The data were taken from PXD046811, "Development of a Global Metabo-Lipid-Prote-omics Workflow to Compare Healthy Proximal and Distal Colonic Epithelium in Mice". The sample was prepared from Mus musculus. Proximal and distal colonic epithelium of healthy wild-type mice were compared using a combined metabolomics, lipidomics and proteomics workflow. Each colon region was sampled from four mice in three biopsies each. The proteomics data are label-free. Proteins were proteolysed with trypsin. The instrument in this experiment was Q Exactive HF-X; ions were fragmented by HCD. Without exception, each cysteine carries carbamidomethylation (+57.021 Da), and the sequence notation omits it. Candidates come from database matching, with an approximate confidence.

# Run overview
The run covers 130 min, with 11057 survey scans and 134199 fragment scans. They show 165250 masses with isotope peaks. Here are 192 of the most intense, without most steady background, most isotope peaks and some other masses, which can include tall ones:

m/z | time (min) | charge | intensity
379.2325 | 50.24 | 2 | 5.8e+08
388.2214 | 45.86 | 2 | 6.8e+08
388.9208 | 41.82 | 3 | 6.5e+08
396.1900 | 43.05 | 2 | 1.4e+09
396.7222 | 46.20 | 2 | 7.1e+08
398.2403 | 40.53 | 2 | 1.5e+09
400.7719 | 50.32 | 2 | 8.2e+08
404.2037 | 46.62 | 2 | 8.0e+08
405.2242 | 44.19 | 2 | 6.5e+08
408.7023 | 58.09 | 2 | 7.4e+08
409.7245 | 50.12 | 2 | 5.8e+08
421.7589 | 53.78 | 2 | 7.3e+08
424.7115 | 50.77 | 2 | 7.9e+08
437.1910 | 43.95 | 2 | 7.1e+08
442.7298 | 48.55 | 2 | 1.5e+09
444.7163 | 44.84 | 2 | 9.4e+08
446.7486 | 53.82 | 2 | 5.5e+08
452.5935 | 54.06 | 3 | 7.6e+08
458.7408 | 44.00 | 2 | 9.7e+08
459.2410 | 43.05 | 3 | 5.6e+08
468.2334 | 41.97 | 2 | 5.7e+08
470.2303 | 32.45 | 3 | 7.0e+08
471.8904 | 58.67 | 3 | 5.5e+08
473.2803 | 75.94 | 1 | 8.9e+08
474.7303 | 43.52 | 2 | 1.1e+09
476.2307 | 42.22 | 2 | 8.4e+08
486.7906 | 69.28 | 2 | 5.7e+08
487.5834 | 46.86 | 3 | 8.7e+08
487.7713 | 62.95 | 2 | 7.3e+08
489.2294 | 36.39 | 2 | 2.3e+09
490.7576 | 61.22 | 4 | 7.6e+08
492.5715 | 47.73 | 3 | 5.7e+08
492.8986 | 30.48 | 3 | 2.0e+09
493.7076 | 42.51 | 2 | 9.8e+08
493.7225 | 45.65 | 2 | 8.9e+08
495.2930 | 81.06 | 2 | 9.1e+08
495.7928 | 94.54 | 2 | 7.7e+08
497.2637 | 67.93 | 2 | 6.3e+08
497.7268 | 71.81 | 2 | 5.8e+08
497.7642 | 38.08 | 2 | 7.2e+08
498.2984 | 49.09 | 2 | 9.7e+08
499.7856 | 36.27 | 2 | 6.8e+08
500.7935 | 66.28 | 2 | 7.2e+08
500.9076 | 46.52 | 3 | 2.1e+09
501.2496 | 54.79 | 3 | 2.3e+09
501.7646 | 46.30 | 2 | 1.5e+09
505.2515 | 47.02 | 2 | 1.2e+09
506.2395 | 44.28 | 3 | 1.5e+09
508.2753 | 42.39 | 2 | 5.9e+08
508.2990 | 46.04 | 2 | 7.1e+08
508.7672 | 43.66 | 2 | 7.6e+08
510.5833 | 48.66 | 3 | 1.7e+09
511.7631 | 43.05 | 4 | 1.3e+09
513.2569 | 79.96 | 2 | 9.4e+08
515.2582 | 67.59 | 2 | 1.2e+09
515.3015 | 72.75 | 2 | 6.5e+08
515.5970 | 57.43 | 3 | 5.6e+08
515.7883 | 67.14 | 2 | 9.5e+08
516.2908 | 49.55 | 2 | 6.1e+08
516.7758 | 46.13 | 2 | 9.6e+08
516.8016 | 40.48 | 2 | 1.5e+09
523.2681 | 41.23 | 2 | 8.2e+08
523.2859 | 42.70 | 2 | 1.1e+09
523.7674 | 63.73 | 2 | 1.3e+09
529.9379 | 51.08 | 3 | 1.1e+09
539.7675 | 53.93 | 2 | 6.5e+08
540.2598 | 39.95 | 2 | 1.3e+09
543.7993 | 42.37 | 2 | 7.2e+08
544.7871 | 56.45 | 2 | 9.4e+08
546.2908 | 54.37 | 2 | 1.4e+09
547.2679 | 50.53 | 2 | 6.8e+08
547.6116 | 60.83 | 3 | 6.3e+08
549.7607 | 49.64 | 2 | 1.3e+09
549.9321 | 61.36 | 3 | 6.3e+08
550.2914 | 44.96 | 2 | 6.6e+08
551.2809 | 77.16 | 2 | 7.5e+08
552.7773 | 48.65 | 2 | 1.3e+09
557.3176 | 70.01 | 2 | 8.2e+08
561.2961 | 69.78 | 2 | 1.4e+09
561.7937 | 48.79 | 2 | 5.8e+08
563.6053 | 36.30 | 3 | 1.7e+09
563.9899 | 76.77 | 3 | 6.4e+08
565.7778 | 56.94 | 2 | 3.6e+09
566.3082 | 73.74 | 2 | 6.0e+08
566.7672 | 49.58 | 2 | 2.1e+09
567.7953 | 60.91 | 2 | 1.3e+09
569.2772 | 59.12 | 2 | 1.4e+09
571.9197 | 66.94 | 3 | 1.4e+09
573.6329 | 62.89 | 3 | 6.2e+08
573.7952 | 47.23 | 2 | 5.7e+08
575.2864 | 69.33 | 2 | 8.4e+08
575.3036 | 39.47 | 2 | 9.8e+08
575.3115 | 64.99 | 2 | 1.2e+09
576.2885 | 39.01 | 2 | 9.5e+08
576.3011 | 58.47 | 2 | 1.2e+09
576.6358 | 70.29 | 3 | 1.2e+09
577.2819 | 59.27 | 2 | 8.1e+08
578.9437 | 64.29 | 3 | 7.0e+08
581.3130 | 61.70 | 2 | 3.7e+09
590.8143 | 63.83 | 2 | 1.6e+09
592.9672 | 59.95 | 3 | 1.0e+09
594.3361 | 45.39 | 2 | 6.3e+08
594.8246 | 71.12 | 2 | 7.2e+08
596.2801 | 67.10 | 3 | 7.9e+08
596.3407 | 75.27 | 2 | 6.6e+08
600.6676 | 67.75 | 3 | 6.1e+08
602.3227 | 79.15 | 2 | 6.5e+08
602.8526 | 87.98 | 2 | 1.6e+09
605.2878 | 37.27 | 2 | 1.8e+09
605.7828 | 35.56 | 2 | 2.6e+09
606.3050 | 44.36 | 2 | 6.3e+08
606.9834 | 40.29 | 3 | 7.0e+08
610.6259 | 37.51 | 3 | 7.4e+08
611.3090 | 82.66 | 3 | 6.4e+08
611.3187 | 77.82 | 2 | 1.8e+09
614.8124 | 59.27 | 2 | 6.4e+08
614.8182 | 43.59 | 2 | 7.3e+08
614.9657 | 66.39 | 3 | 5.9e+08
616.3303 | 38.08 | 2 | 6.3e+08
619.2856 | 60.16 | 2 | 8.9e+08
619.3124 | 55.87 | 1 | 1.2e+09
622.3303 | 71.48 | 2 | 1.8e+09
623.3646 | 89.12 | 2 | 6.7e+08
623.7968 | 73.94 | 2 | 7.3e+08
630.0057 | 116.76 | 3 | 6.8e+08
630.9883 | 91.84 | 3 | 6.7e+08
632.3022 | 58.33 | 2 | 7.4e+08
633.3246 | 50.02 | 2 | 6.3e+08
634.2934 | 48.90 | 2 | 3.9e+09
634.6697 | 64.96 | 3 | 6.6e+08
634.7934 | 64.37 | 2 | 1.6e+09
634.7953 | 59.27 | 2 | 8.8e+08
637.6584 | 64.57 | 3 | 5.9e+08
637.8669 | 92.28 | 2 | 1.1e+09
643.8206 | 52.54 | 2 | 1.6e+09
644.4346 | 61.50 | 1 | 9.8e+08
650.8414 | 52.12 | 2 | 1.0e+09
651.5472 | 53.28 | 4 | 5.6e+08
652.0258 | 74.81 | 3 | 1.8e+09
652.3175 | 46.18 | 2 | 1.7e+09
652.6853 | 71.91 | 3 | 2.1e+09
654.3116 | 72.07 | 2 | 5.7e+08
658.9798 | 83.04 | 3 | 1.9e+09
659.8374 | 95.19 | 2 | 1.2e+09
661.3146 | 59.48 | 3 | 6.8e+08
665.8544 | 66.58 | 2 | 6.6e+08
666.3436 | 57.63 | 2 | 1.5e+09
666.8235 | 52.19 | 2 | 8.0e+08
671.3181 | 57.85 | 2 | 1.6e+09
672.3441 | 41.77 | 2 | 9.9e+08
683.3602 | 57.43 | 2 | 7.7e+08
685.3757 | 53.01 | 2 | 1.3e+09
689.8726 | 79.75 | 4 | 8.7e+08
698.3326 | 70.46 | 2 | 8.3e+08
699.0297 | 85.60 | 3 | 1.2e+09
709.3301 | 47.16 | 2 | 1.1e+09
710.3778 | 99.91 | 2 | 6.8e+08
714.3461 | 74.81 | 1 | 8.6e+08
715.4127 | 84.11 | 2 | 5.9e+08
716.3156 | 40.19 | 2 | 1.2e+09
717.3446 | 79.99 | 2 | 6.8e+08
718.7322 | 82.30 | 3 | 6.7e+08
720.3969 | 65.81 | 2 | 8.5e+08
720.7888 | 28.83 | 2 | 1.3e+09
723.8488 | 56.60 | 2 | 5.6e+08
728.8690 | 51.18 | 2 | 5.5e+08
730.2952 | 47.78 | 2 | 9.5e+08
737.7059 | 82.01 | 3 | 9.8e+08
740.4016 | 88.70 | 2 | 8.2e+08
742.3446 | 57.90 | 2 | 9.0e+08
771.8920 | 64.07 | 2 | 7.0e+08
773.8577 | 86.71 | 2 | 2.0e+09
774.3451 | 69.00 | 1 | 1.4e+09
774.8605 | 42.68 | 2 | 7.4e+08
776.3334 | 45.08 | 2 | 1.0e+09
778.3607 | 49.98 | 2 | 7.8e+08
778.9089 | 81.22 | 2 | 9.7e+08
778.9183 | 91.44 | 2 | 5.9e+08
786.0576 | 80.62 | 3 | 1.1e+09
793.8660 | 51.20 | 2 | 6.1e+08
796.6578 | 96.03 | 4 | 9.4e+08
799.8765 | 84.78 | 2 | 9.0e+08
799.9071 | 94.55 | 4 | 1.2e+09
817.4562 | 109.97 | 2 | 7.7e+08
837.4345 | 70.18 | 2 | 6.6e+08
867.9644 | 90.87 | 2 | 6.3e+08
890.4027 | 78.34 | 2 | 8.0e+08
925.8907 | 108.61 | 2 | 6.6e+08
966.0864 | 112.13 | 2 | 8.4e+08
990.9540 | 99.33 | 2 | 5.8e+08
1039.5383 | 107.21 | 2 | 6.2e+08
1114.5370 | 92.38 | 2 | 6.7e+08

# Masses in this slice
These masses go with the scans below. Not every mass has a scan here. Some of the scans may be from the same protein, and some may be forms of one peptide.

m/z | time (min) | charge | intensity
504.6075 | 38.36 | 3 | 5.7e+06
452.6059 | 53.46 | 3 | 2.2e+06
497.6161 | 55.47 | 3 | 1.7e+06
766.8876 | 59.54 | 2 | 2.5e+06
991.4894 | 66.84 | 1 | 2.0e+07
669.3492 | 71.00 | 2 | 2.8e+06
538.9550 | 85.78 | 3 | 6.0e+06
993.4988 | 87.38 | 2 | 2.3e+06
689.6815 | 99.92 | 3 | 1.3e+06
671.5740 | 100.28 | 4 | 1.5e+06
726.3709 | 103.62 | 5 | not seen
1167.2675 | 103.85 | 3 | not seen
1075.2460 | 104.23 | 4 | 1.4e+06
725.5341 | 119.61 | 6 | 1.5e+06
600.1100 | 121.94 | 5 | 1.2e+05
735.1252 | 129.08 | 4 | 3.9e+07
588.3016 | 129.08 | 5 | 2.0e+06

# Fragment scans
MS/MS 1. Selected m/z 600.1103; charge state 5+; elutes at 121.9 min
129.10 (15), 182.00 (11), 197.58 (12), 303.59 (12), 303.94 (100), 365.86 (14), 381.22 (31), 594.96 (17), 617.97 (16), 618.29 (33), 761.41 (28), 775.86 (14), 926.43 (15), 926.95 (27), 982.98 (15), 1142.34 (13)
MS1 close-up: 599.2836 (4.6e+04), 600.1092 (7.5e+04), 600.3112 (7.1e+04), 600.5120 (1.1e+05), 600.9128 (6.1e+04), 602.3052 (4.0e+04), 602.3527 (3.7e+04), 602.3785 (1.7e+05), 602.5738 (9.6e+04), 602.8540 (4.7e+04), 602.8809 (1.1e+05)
Peptide: DDLKGDLSGHFEHVMVALVTAPALFDAK - about even, 60%
Peak labels: {"y7": 761.41, "y7++": 381.22, "b14++": 775.86, "b17++": 926.43, "b17+++": 617.97, "b18++": 982.98, "y1-H2O": 129.10}

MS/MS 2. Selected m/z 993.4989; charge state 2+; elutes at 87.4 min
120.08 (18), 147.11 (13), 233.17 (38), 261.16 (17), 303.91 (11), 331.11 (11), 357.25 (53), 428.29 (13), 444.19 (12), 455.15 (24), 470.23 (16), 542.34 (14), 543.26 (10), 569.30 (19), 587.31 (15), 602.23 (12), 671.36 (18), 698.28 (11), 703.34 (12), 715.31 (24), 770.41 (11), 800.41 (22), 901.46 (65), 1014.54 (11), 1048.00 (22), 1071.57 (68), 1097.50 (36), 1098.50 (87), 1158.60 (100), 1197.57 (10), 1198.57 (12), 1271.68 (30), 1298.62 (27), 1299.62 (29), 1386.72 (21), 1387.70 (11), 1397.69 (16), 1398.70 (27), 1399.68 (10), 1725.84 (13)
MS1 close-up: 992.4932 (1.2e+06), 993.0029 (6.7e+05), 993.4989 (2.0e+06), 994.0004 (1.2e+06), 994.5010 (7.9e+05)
Peptide: IFNN(-17.03)GADLSGITEENAPLK - less likely, 35%; else IFN(-17.03)NGADLSGITEENAPLK - less likely, 35%
The fragments leave the site open.
Peak labels (best match): {"y1": 147.11, "y3": 357.25, "y4": 428.29, "y7": 800.41, "y8": 901.46, "y9": 1014.54, "y10": 1071.57, "y11": 1158.60, "y12": 1271.68, "y13": 1386.72, "y17": 1725.84, "b2": 261.16, "b7": 715.31, "b7-NH3": 698.28, "a2": 233.17, "imm(F)": 120.08}

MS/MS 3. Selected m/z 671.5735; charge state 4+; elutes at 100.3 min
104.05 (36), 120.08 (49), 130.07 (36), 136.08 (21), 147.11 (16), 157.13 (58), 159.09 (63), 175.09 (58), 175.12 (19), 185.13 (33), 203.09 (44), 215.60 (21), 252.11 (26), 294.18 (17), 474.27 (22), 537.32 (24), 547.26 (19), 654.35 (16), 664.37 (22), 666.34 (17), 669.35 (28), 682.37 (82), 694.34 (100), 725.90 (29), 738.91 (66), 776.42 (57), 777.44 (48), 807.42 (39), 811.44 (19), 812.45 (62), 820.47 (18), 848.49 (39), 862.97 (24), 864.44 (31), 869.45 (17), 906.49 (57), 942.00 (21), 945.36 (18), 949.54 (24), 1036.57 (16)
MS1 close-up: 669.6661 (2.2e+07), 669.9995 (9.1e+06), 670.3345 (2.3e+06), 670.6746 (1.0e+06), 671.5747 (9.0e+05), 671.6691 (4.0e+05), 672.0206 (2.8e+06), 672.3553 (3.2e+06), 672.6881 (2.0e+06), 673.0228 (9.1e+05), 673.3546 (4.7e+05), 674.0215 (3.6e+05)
Peptide: NHYVDDNSWTLFEHLSHIGLER with an M+1 precursor - highly likely, 90%
Peak labels: {"y1": 175.12, "y4": 474.27, "y5++": 294.18, "y7": 811.44, "y11++": 669.35, "y12++": 725.90, "y13++": 776.42, "y14++": 869.45, "b2": 252.11, "b8": 945.36, "imm(F)": 120.08, "imm(Y)": 136.08, "imm(W)": 159.09, "y7 iso1": 812.45}

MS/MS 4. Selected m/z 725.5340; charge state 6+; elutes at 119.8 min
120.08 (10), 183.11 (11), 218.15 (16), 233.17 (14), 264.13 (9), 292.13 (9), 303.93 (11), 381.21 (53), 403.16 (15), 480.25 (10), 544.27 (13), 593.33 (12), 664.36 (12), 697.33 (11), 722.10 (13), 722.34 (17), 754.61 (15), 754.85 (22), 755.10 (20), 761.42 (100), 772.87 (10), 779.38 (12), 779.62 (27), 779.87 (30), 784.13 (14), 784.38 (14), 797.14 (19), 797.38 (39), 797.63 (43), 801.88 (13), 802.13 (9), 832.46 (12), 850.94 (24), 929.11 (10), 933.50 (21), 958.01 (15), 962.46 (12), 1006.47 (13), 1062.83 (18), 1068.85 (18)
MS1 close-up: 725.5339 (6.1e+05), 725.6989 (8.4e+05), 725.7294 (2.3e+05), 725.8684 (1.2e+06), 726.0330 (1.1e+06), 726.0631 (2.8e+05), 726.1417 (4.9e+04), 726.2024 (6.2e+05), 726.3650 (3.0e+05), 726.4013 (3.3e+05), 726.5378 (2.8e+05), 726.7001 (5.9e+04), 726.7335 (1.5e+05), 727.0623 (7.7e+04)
Peptide: QYQAAYEQELKDDLKGDLSGHFEHVMVALVTAPALFDAK - about even, 60%
Peak labels: {"y2": 218.15, "y4": 480.25, "y5": 593.33, "y6": 664.36, "y7": 761.42, "y7++": 381.21, "y8": 832.46, "y9": 933.50, "b2": 292.13, "b21+++": 797.38, "b3-NH3": 403.16, "a2": 264.13, "int(PALFD)": 544.27, "imm(F)": 120.08}

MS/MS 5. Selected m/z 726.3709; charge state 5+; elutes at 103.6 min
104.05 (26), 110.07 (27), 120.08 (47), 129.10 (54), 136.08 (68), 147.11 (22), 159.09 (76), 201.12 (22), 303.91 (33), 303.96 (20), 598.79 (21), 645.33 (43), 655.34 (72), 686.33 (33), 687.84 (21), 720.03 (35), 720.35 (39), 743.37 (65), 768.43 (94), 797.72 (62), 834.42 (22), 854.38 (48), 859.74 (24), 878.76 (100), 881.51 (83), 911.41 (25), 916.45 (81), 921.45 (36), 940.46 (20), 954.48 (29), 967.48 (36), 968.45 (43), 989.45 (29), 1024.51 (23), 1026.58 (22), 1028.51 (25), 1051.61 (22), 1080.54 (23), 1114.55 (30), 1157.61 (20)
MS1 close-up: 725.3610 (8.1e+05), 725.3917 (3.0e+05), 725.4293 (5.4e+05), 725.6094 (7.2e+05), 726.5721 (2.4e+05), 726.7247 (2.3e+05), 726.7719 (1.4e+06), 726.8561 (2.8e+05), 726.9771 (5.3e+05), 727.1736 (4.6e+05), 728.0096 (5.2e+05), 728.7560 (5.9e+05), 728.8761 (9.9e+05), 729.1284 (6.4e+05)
Peptide: KVSPNELILGWYATGHDITEHSVLIHEYYSR - highly likely, 90%
Peak labels: {"y6": 854.38, "y7": 967.48, "y8": 1080.54, "y17++": 1028.51, "y19++": 1114.55, "y19+++": 743.37, "y20+++": 797.72, "y21+++": 859.74, "y22+++": 878.76, "y23+++": 916.45, "b6": 655.34, "b7": 768.43, "b8": 881.51, "b10": 1051.61, "imm(H)": 110.07, "imm(Y)": 136.08, "imm(W)": 159.09}

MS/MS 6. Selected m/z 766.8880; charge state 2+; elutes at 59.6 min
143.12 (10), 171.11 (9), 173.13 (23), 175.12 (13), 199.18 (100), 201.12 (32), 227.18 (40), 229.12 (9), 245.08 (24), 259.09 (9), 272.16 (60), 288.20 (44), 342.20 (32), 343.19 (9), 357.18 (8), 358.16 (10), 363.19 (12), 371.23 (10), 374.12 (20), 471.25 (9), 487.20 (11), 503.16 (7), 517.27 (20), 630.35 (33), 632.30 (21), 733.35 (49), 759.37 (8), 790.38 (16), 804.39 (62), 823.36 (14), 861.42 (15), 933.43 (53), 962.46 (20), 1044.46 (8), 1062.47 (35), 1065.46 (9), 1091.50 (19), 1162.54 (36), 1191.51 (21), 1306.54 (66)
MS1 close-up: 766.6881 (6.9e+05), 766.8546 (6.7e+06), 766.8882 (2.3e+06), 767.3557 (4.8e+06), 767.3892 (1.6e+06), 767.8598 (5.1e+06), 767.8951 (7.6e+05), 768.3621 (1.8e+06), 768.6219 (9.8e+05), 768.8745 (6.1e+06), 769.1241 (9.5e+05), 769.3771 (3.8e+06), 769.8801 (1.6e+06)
Peptide: SIAVAETACPGITDK - almost certain, 99%
Peak labels: {"y3": 363.19, "y6": 630.35, "y7": 790.38, "y8": 861.42, "y9": 962.46, "y10": 1091.50, "y11": 1162.54, "b2": 201.12, "b3": 272.16, "b4": 371.23, "a2": 173.13}
Looks chimeric with: LLDEEEATDNDLR (2+), giving y1 175.12, b2 227.18, y2 288.20, b3 342.20, b4 471.25, y4 517.27, y5 632.30, y6 733.35, y7 804.39, y8 933.43, y9 1062.47, y10 1191.51, y11 1306.54

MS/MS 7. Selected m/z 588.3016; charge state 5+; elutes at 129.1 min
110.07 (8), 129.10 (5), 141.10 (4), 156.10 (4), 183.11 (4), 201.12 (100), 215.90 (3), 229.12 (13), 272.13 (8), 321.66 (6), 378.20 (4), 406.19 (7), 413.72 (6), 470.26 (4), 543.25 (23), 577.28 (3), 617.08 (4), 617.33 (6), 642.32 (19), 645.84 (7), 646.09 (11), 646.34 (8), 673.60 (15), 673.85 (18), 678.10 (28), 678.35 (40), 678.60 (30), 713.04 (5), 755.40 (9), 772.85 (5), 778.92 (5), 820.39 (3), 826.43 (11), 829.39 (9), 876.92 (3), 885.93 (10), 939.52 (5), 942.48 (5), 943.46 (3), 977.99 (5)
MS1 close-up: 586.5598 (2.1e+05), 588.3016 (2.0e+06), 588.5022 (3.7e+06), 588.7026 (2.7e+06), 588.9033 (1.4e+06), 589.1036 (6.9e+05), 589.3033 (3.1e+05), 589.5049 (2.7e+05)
Peptide: DIEDSIKGELSGHFEDLLLAIVHCAR - highly likely, 90%
Peak labels: {"y3": 406.19, "y4": 543.25, "y4++": 272.13, "y5": 642.32, "y5++": 321.66, "y6": 755.40, "y6++": 378.20, "y7": 826.43, "y7++": 413.72, "y8": 939.52, "y8++": 470.26, "y13++": 778.92, "y19+++": 713.04, "b2": 229.12, "b15++": 829.39, "b15-H2O++": 820.39, "a2": 201.12, "imm(H)": 110.07}

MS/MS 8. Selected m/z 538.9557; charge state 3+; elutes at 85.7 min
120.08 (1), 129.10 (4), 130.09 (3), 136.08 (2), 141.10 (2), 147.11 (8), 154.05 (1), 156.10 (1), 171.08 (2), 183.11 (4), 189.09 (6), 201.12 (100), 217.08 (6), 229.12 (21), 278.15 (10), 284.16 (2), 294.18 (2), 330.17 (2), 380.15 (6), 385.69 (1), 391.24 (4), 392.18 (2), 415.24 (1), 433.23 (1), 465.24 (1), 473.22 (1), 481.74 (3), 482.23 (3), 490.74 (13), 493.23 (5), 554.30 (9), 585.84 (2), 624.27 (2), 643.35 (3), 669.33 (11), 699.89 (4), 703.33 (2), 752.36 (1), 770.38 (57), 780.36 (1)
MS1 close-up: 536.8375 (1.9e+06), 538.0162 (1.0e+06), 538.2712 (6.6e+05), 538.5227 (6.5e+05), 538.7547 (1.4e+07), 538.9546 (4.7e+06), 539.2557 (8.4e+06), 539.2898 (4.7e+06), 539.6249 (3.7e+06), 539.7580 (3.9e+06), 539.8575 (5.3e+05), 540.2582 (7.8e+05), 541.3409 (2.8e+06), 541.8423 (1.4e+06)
Peptide: SEIDLLDIRHEFK - highly likely, 90%
Peak labels: {"y1": 147.11, "y2": 294.18, "y6++": 415.24, "y9++": 585.84, "y10++": 643.35, "y11++": 699.89, "b2": 217.08, "b3": 330.17, "y1-H2O": 129.10, "y1-NH3": 130.09, "a2": 189.09, "imm(F)": 120.08}

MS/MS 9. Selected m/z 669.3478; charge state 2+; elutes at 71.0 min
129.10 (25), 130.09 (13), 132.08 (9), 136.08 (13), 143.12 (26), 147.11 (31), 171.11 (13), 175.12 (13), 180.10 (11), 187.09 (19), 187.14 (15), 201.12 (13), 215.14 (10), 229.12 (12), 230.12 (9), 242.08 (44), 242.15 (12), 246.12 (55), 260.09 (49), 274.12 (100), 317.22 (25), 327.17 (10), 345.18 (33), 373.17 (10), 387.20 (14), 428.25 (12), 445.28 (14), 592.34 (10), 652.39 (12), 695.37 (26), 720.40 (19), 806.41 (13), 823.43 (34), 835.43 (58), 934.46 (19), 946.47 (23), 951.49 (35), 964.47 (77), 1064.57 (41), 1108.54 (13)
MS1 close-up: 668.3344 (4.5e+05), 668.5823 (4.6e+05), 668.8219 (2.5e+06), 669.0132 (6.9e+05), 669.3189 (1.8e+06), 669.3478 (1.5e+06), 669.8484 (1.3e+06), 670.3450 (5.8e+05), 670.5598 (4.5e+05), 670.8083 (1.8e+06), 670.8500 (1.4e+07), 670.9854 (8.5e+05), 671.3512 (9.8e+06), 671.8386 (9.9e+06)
Peptide: SWLQQSYQAVK - almost certain, 99%
Peak labels: {"y1": 147.11, "y3": 317.22, "y4": 445.28, "y6": 695.37, "y7": 823.43, "y8": 951.49, "y9": 1064.57, "b2": 274.12, "b3": 387.20, "y1-H2O": 129.10, "y1-NH3": 130.09, "y4-NH3": 428.25, "y7-NH3": 806.41, "y8-NH3": 934.46, "a2": 246.12, "int(AV-CO)": 143.12, "int(AV)": 171.11, "int(LQ)": 242.15, "imm(Y)": 136.08}

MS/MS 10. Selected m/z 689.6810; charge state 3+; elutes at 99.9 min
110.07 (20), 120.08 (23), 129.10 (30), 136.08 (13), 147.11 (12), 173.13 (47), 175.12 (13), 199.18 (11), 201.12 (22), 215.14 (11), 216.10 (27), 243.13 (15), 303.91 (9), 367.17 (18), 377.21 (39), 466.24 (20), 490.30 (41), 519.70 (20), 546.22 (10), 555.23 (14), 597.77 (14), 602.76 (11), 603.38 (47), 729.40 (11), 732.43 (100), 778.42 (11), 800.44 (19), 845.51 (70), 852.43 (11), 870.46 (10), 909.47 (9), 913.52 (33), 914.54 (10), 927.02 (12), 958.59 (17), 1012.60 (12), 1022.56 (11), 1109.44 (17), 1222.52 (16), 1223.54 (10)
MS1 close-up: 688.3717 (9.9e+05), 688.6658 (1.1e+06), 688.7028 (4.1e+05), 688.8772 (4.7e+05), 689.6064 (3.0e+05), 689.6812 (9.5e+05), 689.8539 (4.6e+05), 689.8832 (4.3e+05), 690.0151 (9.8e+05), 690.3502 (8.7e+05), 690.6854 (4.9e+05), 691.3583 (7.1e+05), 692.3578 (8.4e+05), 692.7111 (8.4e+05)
Peptide: SM(+15.99)KGTGTDEDALIEILTTR - highly likely, 90%
Peak labels: {"y1": 175.12, "y3": 377.21, "y4": 490.30, "y5": 603.38, "y6": 732.43, "y7": 845.51, "y8": 958.59, "b10++": 519.70, "b11": 1109.44, "b11++": 555.23, "b12": 1222.52, "y9-NH3": 1012.60, "b11-H2O++": 546.22, "b12-H2O++": 602.76, "int(LT)": 215.14, "int(GTG)": 216.10, "int(IE)": 243.13}

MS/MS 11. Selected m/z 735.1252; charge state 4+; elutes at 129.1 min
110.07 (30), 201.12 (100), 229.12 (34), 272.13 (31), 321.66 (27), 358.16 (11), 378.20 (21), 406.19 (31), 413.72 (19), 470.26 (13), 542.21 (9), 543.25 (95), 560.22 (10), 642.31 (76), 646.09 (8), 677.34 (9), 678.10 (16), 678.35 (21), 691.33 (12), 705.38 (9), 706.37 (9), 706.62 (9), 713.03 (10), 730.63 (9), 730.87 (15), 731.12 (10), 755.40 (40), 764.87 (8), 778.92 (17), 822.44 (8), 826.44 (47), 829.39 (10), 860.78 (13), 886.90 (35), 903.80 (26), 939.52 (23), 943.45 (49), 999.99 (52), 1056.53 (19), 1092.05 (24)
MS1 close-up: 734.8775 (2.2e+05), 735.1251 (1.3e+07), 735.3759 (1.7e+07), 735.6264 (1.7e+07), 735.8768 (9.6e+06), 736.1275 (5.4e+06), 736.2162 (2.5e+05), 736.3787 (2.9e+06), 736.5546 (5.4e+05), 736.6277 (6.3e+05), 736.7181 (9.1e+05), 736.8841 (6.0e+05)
Same neutral mass as scan 7, in a different charge state and at about the same time. The peaks in common include scan 7's y6, y6++, y7, y7++, y8, y8++, y13++ and y19+++.
Peptide: DIEDSIKGELSGHFEDLLLAIVHCAR - almost certain, 99%
Peak labels: {"y3": 406.19, "y4": 543.25, "y4++": 272.13, "y5": 642.31, "y5++": 321.66, "y6": 755.40, "y6++": 378.20, "y7": 826.44, "y7++": 413.72, "y8": 939.52, "y8++": 470.26, "y12++": 705.38, "y13++": 778.92, "y19+++": 713.03, "y22+++": 822.44, "y23+++": 860.78, "y24+++": 903.80, "y24++++": 678.10, "y25++++": 706.37, "b2": 229.12, "b3": 358.16, "b5": 560.22, "b13++": 691.33, "b14++": 764.87, "b15++": 829.39, "b16++": 886.90, "b17++": 943.45, "b18++": 999.99, "b19++": 1056.53, "b20++": 1092.05, "b5-H2O": 542.21, "a2": 201.12, "precursor-H2O++++": 730.63, "precursor-NH3++++": 730.87, "imm(H)": 110.07, "y24++++ iso1": 678.35, "y25++++ iso1": 706.62, "precursor-NH3++++ iso1": 731.12}

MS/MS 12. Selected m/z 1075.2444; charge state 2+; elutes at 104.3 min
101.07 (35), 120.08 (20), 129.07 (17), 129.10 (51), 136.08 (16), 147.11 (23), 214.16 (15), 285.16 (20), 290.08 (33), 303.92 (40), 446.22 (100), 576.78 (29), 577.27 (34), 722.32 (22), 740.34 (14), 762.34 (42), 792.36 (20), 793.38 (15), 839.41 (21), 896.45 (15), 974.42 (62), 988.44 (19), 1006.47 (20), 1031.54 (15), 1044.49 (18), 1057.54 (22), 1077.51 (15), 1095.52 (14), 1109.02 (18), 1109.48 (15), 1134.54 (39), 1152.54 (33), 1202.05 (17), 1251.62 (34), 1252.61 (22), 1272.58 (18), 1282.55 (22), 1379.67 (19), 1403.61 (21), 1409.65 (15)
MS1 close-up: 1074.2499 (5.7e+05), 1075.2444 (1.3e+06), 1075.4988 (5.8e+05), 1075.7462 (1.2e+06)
Peptide: unidentified

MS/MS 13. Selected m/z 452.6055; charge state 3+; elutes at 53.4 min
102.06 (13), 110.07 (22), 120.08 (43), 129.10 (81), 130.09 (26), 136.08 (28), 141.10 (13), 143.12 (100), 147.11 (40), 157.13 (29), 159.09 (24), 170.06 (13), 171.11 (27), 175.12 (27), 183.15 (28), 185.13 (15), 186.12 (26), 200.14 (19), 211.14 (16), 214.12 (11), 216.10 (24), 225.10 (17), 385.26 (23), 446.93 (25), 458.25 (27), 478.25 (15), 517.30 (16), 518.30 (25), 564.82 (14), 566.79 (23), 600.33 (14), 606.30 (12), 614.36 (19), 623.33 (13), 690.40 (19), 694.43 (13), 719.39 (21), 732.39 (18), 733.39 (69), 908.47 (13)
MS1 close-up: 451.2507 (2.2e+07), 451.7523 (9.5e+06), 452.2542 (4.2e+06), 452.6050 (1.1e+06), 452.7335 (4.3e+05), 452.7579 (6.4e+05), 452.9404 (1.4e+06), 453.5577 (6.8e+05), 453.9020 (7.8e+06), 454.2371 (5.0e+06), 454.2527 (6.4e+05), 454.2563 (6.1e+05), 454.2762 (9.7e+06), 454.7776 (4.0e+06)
Peptide: KVNEILNRLEK - highly likely, 90%
Peak labels: {"y1": 147.11, "y9++": 564.82, "y10++": 614.36, "y1-H2O": 129.10, "y1-NH3": 130.09, "b2-NH3": 211.14, "precursor-NH3+++": 446.93, "imm(E)": 102.06}

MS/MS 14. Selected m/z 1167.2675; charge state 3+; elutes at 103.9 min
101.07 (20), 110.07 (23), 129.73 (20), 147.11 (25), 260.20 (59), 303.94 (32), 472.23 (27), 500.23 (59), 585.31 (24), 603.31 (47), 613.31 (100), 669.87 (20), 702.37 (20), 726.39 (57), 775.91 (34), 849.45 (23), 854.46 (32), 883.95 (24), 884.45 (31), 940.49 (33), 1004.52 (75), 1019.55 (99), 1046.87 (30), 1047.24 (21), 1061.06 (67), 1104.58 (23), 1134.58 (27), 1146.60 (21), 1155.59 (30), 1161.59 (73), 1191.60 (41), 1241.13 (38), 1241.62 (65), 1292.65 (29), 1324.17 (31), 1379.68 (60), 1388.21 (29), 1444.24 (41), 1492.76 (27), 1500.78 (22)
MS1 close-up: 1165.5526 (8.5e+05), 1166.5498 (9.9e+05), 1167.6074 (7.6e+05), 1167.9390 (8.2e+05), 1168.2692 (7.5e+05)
Peptide: SFQHLLQTLNRPDSELQLSTGN(+0.98)GLFVNNDLK - almost certain, 99%
Peak labels: {"y1": 147.11, "y2": 260.20, "y5": 603.31, "y6": 702.37, "y7": 849.45, "y9": 1019.55, "y10": 1134.58, "y11": 1191.60, "y12": 1292.65, "y13": 1379.68, "y14": 1492.76, "y26++": 1444.24, "y27++": 1500.78, "b4": 500.23, "b5": 613.31, "b6": 726.39, "b7": 854.46, "b11++": 669.87, "b13++": 775.91, "b15++": 883.95, "b16++": 940.49, "b17++": 1004.52, "b18++": 1061.06, "b19++": 1104.58, "b22++": 1241.13, "b20-NH3++": 1146.60, "a4": 472.23, "a5": 585.31, "precursor-NH3+++": 1161.59, "imm(Q)": 101.07, "imm(H)": 110.07, "b15++ iso1": 884.45, "b22++ iso1": 1241.62}

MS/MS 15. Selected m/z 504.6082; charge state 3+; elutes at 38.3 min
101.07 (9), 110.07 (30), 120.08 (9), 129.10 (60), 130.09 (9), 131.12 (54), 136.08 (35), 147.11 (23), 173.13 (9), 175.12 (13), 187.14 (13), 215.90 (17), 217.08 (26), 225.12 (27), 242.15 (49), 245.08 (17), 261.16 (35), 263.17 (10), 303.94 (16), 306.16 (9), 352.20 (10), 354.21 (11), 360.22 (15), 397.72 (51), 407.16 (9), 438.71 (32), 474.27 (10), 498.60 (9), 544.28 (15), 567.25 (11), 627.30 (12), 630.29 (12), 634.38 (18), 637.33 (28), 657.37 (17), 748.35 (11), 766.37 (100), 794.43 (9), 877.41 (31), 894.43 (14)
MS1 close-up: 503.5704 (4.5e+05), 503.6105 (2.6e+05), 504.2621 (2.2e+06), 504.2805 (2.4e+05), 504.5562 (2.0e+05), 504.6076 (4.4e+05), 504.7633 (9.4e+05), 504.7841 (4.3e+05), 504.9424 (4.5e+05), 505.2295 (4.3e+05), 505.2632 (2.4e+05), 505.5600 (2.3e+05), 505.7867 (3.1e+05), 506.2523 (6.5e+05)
Peptide: DESLKVDEHLAKK - about even, 60%
Peak labels: {"y1": 147.11, "y11++": 634.38, "b2": 245.08, "y1-H2O": 129.10, "y1-NH3": 130.09, "y6-H2O++": 354.21, "a2": 217.08, "precursor-H2O+++": 498.60, "imm(H)": 110.07}
Looks chimeric with: LQEYNVGGK (2+), giving b2 242.15, y3 261.16, y4 360.22, y5 474.27, y6 637.33, y7 766.37, y8 894.43

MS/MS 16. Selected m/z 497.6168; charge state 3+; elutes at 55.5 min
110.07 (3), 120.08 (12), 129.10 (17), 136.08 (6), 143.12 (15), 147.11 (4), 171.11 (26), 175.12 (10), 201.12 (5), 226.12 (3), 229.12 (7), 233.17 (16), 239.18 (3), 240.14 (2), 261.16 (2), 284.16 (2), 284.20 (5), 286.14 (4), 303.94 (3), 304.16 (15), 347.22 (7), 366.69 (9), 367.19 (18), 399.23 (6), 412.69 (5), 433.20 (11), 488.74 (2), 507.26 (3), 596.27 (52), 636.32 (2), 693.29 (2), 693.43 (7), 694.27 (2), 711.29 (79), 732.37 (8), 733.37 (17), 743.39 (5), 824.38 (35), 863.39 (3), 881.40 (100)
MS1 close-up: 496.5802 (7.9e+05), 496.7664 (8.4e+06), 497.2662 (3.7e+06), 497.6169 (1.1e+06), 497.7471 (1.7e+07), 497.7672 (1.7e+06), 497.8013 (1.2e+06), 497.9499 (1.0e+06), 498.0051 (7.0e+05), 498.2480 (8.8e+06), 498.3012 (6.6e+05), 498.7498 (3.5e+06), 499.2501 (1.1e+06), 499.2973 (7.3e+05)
Peptide: TKLEKFPDLAAEK with an M+1 precursor - less likely, 35%
Peak labels: {"y1": 147.11, "y7": 743.39, "y1-H2O": 129.10, "imm(F)": 120.08}

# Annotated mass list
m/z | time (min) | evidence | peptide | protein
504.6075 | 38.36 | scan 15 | DESLKVDEHLAKK (uncertain) | Anxa3, if the peptide is right
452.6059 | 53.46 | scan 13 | KVNEILNRLEK | Ccdc25
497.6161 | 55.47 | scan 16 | TKLEKFPDLAAEK with an M+1 precursor (only a guess) | Ccdc25, if the peptide is right
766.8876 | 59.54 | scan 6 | SIAVAETACPGITDK | Stk26
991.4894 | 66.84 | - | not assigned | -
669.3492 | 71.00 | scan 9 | SWLQQSYQAVK | Bsdc1
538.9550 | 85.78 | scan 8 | SEIDLLDIRHEFK | Anxa3
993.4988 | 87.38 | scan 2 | IFNN(-17.03)GADLSGITEENAPLK (only a guess) | Serpina1b (or a close relative), if the peptide is right
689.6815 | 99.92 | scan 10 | SM(+15.99)KGTGTDEDALIEILTTR | Anxa3
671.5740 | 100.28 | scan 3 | NHYVDDNSWTLFEHLSHIGLER with an M+1 precursor | Grb14
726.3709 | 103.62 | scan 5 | KVSPNELILGWYATGHDITEHSVLIHEYYSR | Eif3f
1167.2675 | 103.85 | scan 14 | SFQHLLQTLNRPDSELQLSTGN(+0.98)GLFVNNDLK | Serpina1b (or a close relative)
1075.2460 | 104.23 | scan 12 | not assigned | -
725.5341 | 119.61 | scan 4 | QYQAAYEQELKDDLKGDLSGHFEHVMVALVTAPALFDAK (uncertain) | Anxa3, if the peptide is right
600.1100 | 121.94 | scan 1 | DDLKGDLSGHFEHVMVALVTAPALFDAK (uncertain) | Anxa3, if the peptide is right
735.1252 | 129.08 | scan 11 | DIEDSIKGELSGHFEDLLLAIVHCAR | Anxa3
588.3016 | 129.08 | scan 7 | DIEDSIKGELSGHFEDLLLAIVHCAR | Anxa3

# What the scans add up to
- Scans 7, 8, 10 and 11: 3 peptides of Annexin A3 (Anxa3, O35639). These scans cover residues 102-120, 223-248 and 280-292 of its 323 residues. Scans 1, 4 and 15 may belong here too.